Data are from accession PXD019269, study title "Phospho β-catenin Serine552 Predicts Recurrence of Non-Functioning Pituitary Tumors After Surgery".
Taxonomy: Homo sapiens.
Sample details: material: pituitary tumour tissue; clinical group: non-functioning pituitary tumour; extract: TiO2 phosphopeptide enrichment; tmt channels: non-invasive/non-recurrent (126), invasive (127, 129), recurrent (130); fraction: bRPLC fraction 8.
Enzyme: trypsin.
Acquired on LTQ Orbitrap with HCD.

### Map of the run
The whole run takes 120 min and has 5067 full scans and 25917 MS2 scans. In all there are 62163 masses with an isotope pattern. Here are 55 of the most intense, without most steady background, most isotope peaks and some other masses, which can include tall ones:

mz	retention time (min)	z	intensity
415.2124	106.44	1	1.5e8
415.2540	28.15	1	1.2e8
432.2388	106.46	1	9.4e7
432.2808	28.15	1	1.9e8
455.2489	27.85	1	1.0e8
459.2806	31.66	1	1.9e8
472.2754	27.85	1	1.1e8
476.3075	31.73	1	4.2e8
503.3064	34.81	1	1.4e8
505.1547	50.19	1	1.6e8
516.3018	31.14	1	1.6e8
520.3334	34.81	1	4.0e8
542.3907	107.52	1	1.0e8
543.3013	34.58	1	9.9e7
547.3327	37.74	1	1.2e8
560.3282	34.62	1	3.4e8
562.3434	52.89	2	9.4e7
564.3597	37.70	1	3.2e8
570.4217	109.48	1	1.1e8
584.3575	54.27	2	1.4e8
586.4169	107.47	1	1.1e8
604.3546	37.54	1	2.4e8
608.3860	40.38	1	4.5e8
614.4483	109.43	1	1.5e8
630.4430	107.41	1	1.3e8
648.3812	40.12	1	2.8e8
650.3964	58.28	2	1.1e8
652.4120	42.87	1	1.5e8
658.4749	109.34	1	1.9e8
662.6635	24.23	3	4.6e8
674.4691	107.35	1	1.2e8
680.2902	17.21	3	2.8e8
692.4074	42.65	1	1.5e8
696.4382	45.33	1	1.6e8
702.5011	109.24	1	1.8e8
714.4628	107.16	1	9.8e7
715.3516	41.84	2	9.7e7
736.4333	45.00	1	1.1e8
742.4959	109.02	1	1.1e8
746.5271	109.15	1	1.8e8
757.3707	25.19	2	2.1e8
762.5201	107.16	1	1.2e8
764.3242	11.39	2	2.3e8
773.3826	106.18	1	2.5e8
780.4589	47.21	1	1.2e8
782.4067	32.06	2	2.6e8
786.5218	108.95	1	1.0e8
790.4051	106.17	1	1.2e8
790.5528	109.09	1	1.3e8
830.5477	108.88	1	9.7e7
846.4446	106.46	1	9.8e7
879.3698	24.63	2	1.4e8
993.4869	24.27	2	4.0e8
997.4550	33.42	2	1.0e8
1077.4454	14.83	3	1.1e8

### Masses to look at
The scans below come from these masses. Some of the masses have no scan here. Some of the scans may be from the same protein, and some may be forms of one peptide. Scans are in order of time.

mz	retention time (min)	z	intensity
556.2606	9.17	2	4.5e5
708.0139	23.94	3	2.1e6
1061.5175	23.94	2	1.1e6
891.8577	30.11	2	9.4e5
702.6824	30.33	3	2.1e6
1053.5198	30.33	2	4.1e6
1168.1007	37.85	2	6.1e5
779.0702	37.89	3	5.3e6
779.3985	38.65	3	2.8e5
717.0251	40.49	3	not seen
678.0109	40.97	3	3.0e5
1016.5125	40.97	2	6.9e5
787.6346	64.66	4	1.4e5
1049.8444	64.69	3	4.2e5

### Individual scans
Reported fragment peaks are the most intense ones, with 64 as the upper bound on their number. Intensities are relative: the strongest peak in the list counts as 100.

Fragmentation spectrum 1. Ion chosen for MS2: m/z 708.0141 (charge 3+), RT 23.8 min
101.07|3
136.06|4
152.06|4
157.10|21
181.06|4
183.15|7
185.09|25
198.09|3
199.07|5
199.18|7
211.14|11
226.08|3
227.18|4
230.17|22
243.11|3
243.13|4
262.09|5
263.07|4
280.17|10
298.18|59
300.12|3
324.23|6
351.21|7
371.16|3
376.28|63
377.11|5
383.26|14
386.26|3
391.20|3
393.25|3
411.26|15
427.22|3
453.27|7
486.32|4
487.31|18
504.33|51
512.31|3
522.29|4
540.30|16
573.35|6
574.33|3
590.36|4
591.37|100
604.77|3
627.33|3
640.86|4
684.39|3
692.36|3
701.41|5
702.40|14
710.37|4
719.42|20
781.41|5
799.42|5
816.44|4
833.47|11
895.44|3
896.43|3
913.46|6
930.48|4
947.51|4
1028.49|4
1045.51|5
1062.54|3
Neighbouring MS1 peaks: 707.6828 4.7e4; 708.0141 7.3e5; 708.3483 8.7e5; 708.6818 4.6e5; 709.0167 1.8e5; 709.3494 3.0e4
Labelled peaks: {"101.07": "imm(Q)", "157.10": "a2", "183.15": "int(PL-CO)", "185.09": "b2", "199.18": "int(LI-CO)", "211.14": "int(PL)", "227.18": "int(LI)", "230.17": "tag ion", "243.11": "int(NQ)", "243.13": "int(IE)", "262.09": "int(NM[+15.9949])", "263.07": "int(M[+15.9949]D)", "280.17": "b3-H2O", "298.18": "b3", "324.23": "int(PLI)", "351.21": "y4-H2O(2+)", "376.28": "y1", "377.11": "int(NM[+15.9949]D)", "383.26": "a4", "393.25": "b4-H2O", "411.26": "b4", "453.27": "int(PLIE)", "486.32": "y2-H2O", "487.31": "y2-NH3", "504.33": "y2", "512.31": "a5", "522.29": "b5-H2O", "540.30": "b5", "573.35": "y3-H2O", "574.33": "y3-NH3", "591.37": "y3", "627.33": "b6", "701.41": "y4-H2O", "702.40": "y4-NH3", "710.37": "b7-H2O", "719.42": "y4", "781.41": "b8-H2O", "799.42": "b8", "816.44": "y5-NH3", "833.47": "y5", "895.44": "b9-H2O", "896.43": "b9-NH3", "913.46": "b9", "930.48": "y6-NH3", "947.51": "y6", "1045.51": "y7-NH3", "1062.54": "y7"}
Best match: SPLIESTANM[+15.9949]DNNQSQK[+229.1629]
Certainty: 99%

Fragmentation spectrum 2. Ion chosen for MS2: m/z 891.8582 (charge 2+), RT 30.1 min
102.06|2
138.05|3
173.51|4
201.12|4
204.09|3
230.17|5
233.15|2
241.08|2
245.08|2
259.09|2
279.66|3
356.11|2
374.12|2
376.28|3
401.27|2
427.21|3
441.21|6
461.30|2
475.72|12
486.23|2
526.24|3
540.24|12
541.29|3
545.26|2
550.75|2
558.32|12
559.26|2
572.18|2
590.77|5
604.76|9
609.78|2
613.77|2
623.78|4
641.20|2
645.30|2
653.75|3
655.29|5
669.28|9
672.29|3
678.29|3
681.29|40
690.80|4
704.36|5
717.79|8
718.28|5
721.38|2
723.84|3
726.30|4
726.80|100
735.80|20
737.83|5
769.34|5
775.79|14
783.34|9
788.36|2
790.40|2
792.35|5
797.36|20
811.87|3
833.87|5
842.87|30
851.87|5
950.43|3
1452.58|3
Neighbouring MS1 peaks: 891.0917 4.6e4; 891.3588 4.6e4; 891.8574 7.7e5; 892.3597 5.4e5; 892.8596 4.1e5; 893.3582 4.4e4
Labelled peaks: {"102.06": "y1-H2O", "230.17": "tag ion", "233.15": "y2", "241.08": "int(EE-H2O)", "245.08": "int(ED)", "259.09": "int(EE)", "356.11": "int(EED-H2O)", "374.12": "int(EED)", "475.72": "b6-H3PO4(2+)", "540.24": "b7-H3PO4(2+)", "541.29": "b3-NH3", "558.32": "b3", "604.76": "b8-H3PO4(2+)", "653.75": "b8(2+)", "669.28": "b9-H3PO4(2+)", "704.36": "b4-NH3", "721.38": "b4", "726.80": "b10-H3PO4(2+)", "775.79": "b10(2+)", "783.34": "b11-H3PO4(2+)", "842.87": "p-H3PO4(2+)", "950.43": "b6-H3PO4", "1452.58": "b10-H3PO4"}
Best match: [+229.1629]-GRDYC[+57.0215]S[+79.9663]EEEDIT
Certainty: 99%

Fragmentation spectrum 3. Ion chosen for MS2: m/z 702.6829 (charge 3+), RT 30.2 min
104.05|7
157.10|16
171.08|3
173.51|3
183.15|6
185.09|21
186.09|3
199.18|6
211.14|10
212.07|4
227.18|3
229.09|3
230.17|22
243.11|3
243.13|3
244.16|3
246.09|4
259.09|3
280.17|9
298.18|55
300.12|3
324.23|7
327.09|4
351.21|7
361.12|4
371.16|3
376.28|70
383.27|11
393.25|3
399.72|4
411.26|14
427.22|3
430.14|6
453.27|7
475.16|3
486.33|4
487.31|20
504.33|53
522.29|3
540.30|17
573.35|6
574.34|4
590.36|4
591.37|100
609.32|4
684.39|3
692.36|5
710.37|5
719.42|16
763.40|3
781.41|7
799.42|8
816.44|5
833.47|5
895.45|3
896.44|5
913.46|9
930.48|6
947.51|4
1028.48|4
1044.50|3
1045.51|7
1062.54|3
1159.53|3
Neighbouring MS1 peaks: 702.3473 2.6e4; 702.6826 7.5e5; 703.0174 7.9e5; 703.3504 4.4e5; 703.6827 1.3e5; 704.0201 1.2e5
Relative to scan 1, this peptide measures about 15.99 Da lighter. Shared peaks include that scan's b9, y1, y2, y3, y4, y5, y6 and y7.
Labelled peaks: {"104.05": "imm(M)", "157.10": "a2", "183.15": "int(PL-CO)", "185.09": "b2", "186.09": "int(AN)", "199.18": "int(LI-CO)", "211.14": "int(PL)", "227.18": "int(LI)", "229.09": "int(NN)", "230.17": "tag ion", "243.11": "int(NQ)", "243.13": "int(IE)", "244.16": "y2-NH3(2+)", "246.09": "int(NM)", "280.17": "b3-H2O", "298.18": "b3", "324.23": "int(PLI)", "351.21": "y4-H2O(2+)", "361.12": "int(NMD)", "376.28": "y1", "383.27": "a4", "393.25": "b4-H2O", "411.26": "b4", "453.27": "int(PLIE)", "475.16": "int(NMDN)", "486.33": "y2-H2O", "487.31": "y2-NH3", "504.33": "y2", "522.29": "b5-H2O", "540.30": "b5", "573.35": "y3-H2O", "574.34": "y3-NH3", "591.37": "y3", "609.32": "b6-H2O", "710.37": "b7-H2O", "719.42": "y4", "781.41": "b8-H2O", "799.42": "b8", "816.44": "y5-NH3", "833.47": "y5", "895.45": "b9-H2O", "896.44": "b9-NH3", "913.46": "b9", "930.48": "y6-NH3", "947.51": "y6", "1044.50": "b10", "1045.51": "y7-NH3", "1062.54": "y7", "1159.53": "b11"}
Best match: SPLIESTANMDNNQSQK[+229.1629]
Certainty: 99%

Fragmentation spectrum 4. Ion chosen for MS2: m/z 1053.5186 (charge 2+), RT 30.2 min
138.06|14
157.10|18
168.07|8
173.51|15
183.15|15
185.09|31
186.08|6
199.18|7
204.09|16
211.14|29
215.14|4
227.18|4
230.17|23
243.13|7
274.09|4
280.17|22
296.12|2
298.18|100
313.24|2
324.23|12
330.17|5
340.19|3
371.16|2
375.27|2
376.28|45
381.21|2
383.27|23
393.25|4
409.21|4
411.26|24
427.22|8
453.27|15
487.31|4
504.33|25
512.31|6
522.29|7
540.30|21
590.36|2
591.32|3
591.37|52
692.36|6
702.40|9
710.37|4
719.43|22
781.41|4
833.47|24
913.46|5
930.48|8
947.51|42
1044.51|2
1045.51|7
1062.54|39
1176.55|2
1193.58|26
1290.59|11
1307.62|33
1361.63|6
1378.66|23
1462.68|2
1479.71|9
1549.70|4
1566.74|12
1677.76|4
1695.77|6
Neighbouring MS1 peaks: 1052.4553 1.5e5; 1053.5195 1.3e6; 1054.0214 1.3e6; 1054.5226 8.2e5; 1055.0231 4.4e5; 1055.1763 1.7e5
Same neutral mass as scan 3, in a different charge state and at about the same time. Shared peaks include scan 3's b10, y1, y2, y3, y4, y5, y6 and y7.
Labelled peaks: {"157.10": "a2", "183.15": "int(PL-CO)", "185.09": "b2", "199.18": "int(LI-CO)", "211.14": "int(PL)", "215.14": "int(IE-CO)", "227.18": "int(LI)", "230.17": "tag ion", "243.13": "int(IE)", "280.17": "b3-H2O", "298.18": "b3", "324.23": "int(PLI)", "330.17": "int(IES)", "376.28": "y1", "383.27": "a4", "393.25": "b4-H2O", "411.26": "b4", "453.27": "int(PLIE)", "487.31": "y2-NH3", "504.33": "y2", "512.31": "a5", "522.29": "b5-H2O", "540.30": "b5", "591.37": "y3", "702.40": "y4-NH3", "710.37": "b7-H2O", "719.43": "y4", "781.41": "b8-H2O", "833.47": "y5", "913.46": "b9", "930.48": "y6-NH3", "947.51": "y6", "1044.51": "b10", "1045.51": "y7-NH3", "1062.54": "y7", "1176.55": "y8-NH3", "1193.58": "y8", "1290.59": "y9-NH3", "1307.62": "y9", "1361.63": "y10-NH3", "1378.66": "y10", "1462.68": "y11-NH3", "1479.71": "y11", "1566.74": "y12", "1677.76": "y13-H2O", "1695.77": "y13"}
Best match: SPLIESTANMDNNQSQK[+229.1629]
Certainty: 99%

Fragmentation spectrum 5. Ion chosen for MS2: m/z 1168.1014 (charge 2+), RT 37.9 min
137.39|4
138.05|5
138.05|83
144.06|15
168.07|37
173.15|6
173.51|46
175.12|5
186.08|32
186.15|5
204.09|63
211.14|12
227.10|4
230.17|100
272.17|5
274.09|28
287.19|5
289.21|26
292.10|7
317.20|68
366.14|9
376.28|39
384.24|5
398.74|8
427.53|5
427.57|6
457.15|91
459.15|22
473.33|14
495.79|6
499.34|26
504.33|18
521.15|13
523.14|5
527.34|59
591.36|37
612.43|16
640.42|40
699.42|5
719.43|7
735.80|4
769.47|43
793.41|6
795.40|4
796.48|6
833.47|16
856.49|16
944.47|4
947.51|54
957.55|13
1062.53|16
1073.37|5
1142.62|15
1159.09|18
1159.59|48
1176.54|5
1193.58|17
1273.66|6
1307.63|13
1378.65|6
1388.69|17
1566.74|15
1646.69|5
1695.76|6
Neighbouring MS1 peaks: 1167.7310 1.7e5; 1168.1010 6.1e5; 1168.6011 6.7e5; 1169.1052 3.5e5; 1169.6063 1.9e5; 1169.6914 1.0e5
Relative to scan 3, the neutral mass is about 229.16 Da heavier. Recurring here: scan 3's y1, y2, y3, y4, y5, y6 and y7. Shifted by that mass: scan 3's b3 to 527.34, b4 to 640.42, b5 to 769.47, b9 to 1142.62, b10 to 1273.66.
Labelled peaks: {"211.14": "int(PL)", "230.17": "tag ion", "289.21": "a1", "317.20": "b1", "376.28": "y1", "499.34": "a3", "504.33": "y2", "527.34": "b3", "591.36": "y3", "612.43": "a4", "640.42": "b4", "719.43": "y4", "769.47": "b5", "833.47": "y5", "856.49": "b6", "947.51": "y6", "957.55": "b7", "1062.53": "y7", "1142.62": "b9", "1159.09": "p-H2O(2+)", "1159.59": "p-NH3(2+)", "1176.54": "y8-NH3", "1193.58": "y8", "1273.66": "b10", "1307.63": "y9", "1378.65": "y10", "1388.69": "b11", "1566.74": "y12", "1695.76": "y13"}
Best match: [+229.1629]-SPLIESTANMDNNQSQK[+229.1629]
Certainty: 99%

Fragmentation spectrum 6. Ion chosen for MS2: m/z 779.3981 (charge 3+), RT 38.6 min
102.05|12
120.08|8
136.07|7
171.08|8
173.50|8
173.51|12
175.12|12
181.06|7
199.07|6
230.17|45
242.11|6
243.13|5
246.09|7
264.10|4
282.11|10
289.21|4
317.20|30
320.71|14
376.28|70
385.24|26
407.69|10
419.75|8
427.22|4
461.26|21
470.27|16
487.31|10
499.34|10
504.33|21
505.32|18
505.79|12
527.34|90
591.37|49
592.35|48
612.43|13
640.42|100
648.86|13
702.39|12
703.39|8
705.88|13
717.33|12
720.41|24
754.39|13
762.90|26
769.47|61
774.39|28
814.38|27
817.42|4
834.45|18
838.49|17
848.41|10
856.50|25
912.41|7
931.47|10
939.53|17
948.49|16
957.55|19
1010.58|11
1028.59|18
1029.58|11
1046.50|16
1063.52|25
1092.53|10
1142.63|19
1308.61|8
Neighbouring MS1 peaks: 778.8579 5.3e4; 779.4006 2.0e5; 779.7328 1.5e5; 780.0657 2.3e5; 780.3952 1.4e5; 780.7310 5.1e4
Against scan 5, the neutral mass is about 0.98 Da heavier. The peaks in common include that scan's b1, b3, b4, b5, b6, b7, b9 and y1. Moved by the same mass: that scan's y2 to 505.32, y3 to 592.35, y4 to 720.41, y5 to 834.45, y6 to 948.49.
Labelled peaks: {"102.05": "imm(E)", "230.17": "tag ion", "243.13": "int(IE)", "246.09": "int(NM)", "289.21": "a1", "317.20": "b1", "376.28": "y1", "487.31": "y2-H2O", "499.34": "a3", "505.32": "y2", "527.34": "b3", "592.35": "y3", "612.43": "a4", "640.42": "b4", "702.39": "y4-H2O", "703.39": "y4-NH3", "720.41": "y4", "769.47": "b5", "817.42": "y5-NH3", "834.45": "y5", "838.49": "b6-H2O", "856.50": "b6", "931.47": "y6-NH3", "939.53": "b7-H2O", "948.49": "y6", "957.55": "b7", "1010.58": "b8-H2O", "1028.59": "b8", "1046.50": "y7-NH3", "1063.52": "y7", "1142.63": "b9", "1308.61": "y9"}
Best match: [+229.1629]-SPLIESTANMDNNQSQ[+0.9840]K[+229.1629]
Certainty: 55%
Also possible: [+229.1629]-SPLIESTANMDNNQ[+0.9840]SQK[+229.1629] (40%)
These differ only in where the modification sits.

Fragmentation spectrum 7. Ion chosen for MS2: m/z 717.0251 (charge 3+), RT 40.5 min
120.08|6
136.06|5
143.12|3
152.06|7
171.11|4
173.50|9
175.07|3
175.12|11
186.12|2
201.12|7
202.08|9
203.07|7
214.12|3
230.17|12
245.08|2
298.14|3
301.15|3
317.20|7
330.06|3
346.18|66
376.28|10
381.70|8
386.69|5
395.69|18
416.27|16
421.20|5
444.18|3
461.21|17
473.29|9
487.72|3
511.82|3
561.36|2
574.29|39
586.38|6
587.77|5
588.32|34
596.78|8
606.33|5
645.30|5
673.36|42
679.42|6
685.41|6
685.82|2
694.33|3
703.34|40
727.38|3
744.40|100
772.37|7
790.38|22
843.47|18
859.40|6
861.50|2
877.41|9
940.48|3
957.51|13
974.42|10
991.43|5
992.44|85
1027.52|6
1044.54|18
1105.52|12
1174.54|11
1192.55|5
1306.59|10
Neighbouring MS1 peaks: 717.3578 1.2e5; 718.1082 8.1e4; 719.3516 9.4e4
Labelled peaks: {"143.12": "int(VA-CO)", "171.11": "int(VA)", "175.07": "int(SS)", "175.12": "y1", "186.12": "int(NV-CO)", "201.12": "int(LS)", "202.08": "int(SN)", "203.07": "int(N[+0.9840]S)", "214.12": "int(NV)", "230.17": "tag ion", "301.15": "int(SNV)", "317.20": "b1", "346.18": "y3", "416.27": "b2", "444.18": "y4-NH3", "461.21": "y4", "473.29": "b3", "574.29": "y5", "588.32": "b4", "673.36": "y6", "703.34": "b5", "744.40": "y7", "772.37": "b6-H2O", "790.38": "b6", "843.47": "y8", "859.40": "b7-H2O", "877.41": "b7", "940.48": "y9-NH3", "957.51": "y9", "974.42": "b8-H2O", "992.44": "b8", "1027.52": "y10-NH3", "1044.54": "y10", "1105.52": "b9", "1174.54": "b10-H2O", "1192.55": "b10", "1306.59": "b11"}
Best match: [+229.1629]-SVGDN[+0.9840]SSDLSNVAVIDGNR
Certainty: 99%

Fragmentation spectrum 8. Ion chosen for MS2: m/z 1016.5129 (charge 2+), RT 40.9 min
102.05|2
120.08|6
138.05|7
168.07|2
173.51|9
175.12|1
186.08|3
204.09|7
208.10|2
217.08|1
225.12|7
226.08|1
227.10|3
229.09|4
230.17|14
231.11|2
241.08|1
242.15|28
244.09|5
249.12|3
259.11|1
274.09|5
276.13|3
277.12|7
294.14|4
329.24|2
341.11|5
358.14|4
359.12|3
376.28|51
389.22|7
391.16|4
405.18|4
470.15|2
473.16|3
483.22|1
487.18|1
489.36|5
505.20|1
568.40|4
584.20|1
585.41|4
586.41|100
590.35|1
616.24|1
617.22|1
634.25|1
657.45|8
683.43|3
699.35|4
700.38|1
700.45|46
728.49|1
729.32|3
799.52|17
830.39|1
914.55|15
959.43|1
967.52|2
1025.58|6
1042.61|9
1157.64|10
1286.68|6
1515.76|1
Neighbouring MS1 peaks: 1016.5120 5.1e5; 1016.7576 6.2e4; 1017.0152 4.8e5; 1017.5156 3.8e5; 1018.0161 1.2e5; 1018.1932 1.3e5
Labelled peaks: {"102.05": "imm(E)", "120.08": "imm(F)", "225.12": "b2-NH3", "226.08": "int(EN-H2O)", "229.09": "int(NN)", "230.17": "tag ion", "242.15": "b2", "244.09": "int(EN)", "249.12": "int(FE-CO)", "259.11": "int(FE-H2O)", "276.13": "int(QF)", "277.12": "int(FE)", "341.11": "int(NED-H2O)", "358.14": "int(ENN)", "359.12": "int(NED)", "376.28": "y1", "389.22": "b3", "391.16": "int(FEN)", "405.18": "int(QFE)", "473.16": "int(NNED)", "487.18": "int(ENNE)", "489.36": "y2", "505.20": "int(FENN)", "568.40": "y3-H2O", "586.41": "y3", "683.43": "y4-NH3", "700.45": "y4", "729.32": "b6-NH3", "799.52": "y5", "914.55": "y6", "1025.58": "y7-NH3", "1042.61": "y7", "1157.64": "y8", "1286.68": "y9"}
Best match: IQFENNEDQDVNPLK[+229.1629]
Certainty: 99%

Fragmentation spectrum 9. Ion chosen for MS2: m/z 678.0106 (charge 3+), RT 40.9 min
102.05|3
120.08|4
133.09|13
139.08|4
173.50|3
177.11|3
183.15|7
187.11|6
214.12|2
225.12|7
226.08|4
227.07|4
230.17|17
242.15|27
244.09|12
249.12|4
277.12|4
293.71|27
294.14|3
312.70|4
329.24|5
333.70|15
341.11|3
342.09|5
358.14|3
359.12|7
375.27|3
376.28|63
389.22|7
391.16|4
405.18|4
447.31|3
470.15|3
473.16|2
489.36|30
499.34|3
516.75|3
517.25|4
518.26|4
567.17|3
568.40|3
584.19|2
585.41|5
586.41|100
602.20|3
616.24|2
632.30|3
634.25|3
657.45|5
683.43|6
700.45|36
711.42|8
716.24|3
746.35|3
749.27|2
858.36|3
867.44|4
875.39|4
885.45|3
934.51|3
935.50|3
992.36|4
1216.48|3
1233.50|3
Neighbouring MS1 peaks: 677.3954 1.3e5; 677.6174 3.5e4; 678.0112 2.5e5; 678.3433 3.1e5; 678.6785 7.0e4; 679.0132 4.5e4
Same neutral mass as scan 8, at another charge and at about the same time. The peaks in common include that scan's b2, b3, y1, y2, y3 and y4.
Labelled peaks: {"102.05": "imm(E)", "120.08": "imm(F)", "214.12": "int(VN)", "225.12": "b2-NH3", "226.08": "int(EN-H2O)", "230.17": "tag ion", "242.15": "b2", "244.09": "int(EN)", "249.12": "int(FE-CO)", "277.12": "int(FE)", "293.71": "y3(2+)", "341.11": "int(NED-H2O)", "358.14": "int(ENN)", "359.12": "int(NED)", "376.28": "y1", "389.22": "b3", "391.16": "int(FEN)", "405.18": "int(QFE)", "473.16": "int(NNED)", "489.36": "y2", "518.26": "b4", "568.40": "y3-H2O", "586.41": "y3", "632.30": "b5", "683.43": "y4-NH3", "700.45": "y4", "746.35": "b6", "858.36": "b7-NH3", "875.39": "b7", "1216.48": "b10-NH3", "1233.50": "b10"}
Best match: IQFENNEDQDVNPLK[+229.1629]
Certainty: 99%

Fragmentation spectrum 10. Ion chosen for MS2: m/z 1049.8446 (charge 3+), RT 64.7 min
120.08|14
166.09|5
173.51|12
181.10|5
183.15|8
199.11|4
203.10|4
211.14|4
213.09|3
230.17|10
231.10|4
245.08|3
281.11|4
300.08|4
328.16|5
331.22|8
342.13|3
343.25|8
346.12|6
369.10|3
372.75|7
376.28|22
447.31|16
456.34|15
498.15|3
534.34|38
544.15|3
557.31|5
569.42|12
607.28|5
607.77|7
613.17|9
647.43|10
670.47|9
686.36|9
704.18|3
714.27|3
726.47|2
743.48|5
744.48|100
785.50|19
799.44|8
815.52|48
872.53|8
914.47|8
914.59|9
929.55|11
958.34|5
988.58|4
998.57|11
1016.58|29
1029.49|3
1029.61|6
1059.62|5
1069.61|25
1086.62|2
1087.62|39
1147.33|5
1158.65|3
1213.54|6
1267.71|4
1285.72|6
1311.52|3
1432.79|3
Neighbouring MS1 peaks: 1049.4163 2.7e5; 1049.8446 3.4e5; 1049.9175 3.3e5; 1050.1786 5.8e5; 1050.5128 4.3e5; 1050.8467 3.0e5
Labelled peaks: {"120.08": "imm(F)", "181.10": "int(PT-H2O)", "183.15": "int(PL-CO)", "199.11": "int(PT)", "211.14": "int(PL)", "230.17": "tag ion", "245.08": "int(DE)", "343.25": "b1", "372.75": "y5(2+)", "376.28": "y1", "447.31": "y2", "456.34": "b2", "534.34": "y3", "569.42": "b3", "647.43": "y4", "670.47": "b4", "726.47": "y5-H2O", "744.48": "y5", "785.50": "b5", "815.52": "y6", "872.53": "b6", "914.59": "y7", "929.55": "b7", "988.58": "a8", "998.57": "b8-H2O", "1016.58": "b8", "1029.61": "y8", "1059.62": "a9", "1069.61": "b9-H2O", "1087.62": "b9", "1158.65": "y9", "1267.71": "b11-H2O", "1285.72": "b11", "1432.79": "b12"}
Best match: [+229.1629]-LILTDSGSAPTFC[+57.0215]S[+79.9663]DDEDVAPLSAK[+229.1629]
Certainty: 98%

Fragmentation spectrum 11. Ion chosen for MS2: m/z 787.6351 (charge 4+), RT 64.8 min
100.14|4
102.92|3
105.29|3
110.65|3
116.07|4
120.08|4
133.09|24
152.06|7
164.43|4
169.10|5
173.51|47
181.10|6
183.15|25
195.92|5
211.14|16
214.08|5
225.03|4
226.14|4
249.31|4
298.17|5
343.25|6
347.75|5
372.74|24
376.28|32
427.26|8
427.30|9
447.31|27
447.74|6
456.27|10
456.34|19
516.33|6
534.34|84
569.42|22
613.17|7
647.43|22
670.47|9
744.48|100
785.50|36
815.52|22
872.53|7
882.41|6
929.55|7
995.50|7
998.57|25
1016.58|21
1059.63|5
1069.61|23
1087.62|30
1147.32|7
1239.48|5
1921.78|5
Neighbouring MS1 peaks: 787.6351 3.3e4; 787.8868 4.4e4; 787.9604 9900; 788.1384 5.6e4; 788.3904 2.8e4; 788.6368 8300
The same neutral mass as scan 10, at another charge and at about the same time. The peaks in common include scan 10's b9, y1, y2, y3, y4, y5, y5(2+) and y6.
Labelled peaks: {"120.08": "imm(F)", "169.10": "int(AP)", "183.15": "int(PL-CO)", "211.14": "int(PL)", "298.17": "int(PLS)", "343.25": "b1", "372.74": "y5(2+)", "376.28": "y1", "447.31": "y2", "456.34": "b2", "516.33": "y3-H2O", "534.34": "y3", "569.42": "b3", "647.43": "y4", "670.47": "b4", "744.48": "y5", "785.50": "b5", "815.52": "y6", "872.53": "b6", "929.55": "b7", "998.57": "b8-H2O", "1016.58": "b8", "1059.63": "a9", "1069.61": "b9-H2O", "1087.62": "b9"}
Best match: [+229.1629]-LILTDSGSAPTFC[+57.0215]S[+79.9663]DDEDVAPLSAK[+229.1629]
Certainty: 65%
Also possible: [+229.1629]-LILTDSGSAPT[+79.9663]FC[+57.0215]SDDEDVAPLSAK[+229.1629] (30%)
These differ only in where the modification sits.

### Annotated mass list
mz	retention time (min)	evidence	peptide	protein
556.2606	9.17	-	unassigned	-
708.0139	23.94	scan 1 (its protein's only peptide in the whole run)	SPLIESTANM[+15.9949]DNNQSQK[+229.1629]	PPP1R12A (rests on one peptide)
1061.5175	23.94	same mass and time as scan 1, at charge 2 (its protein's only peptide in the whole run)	SPLIESTANM[+15.9949]DNNQSQK[+229.1629]	PPP1R12A (rests on one peptide)
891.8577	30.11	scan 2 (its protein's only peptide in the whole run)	[+229.1629]-GRDYC[+57.0215]S[+79.9663]EEEDIT	C1orf21 (rests on one peptide)
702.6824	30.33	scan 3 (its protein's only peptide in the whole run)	SPLIESTANMDNNQSQK[+229.1629]	PPP1R12A (rests on one peptide)
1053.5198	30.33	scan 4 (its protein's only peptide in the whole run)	SPLIESTANMDNNQSQK[+229.1629]	PPP1R12A (rests on one peptide)
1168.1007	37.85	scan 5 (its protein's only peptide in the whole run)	[+229.1629]-SPLIESTANMDNNQSQK[+229.1629]	PPP1R12A (rests on one peptide)
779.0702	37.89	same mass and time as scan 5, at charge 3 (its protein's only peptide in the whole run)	[+229.1629]-SPLIESTANMDNNQSQK[+229.1629]	PPP1R12A (rests on one peptide)
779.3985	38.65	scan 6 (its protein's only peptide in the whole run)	[+229.1629]-SPLIESTANMDNNQSQ[+0.9840]K[+229.1629] (site uncertain)	PPP1R12A (rests on one peptide)
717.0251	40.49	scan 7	[+229.1629]-SVGDN[+0.9840]SSDLSNVAVIDGNR	ELP1
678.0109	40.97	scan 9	IQFENNEDQDVNPLK[+229.1629]	ELP1
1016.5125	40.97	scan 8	IQFENNEDQDVNPLK[+229.1629]	ELP1
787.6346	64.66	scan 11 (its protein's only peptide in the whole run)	[+229.1629]-LILTDSGSAPTFC[+57.0215]S[+79.9663]DDEDVAPLSAK[+229.1629] (site uncertain)	FAM193A (rests on one peptide)
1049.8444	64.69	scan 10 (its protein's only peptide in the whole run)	[+229.1629]-LILTDSGSAPTFC[+57.0215]S[+79.9663]DDEDVAPLSAK[+229.1629]	FAM193A (rests on one peptide)

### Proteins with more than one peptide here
- Scans 7, 8 and 9: 2 peptides of Elongator complex protein 1 (ELP1, O95163). These scans cover residues 380-398 and 488-502 of its 1332 residues.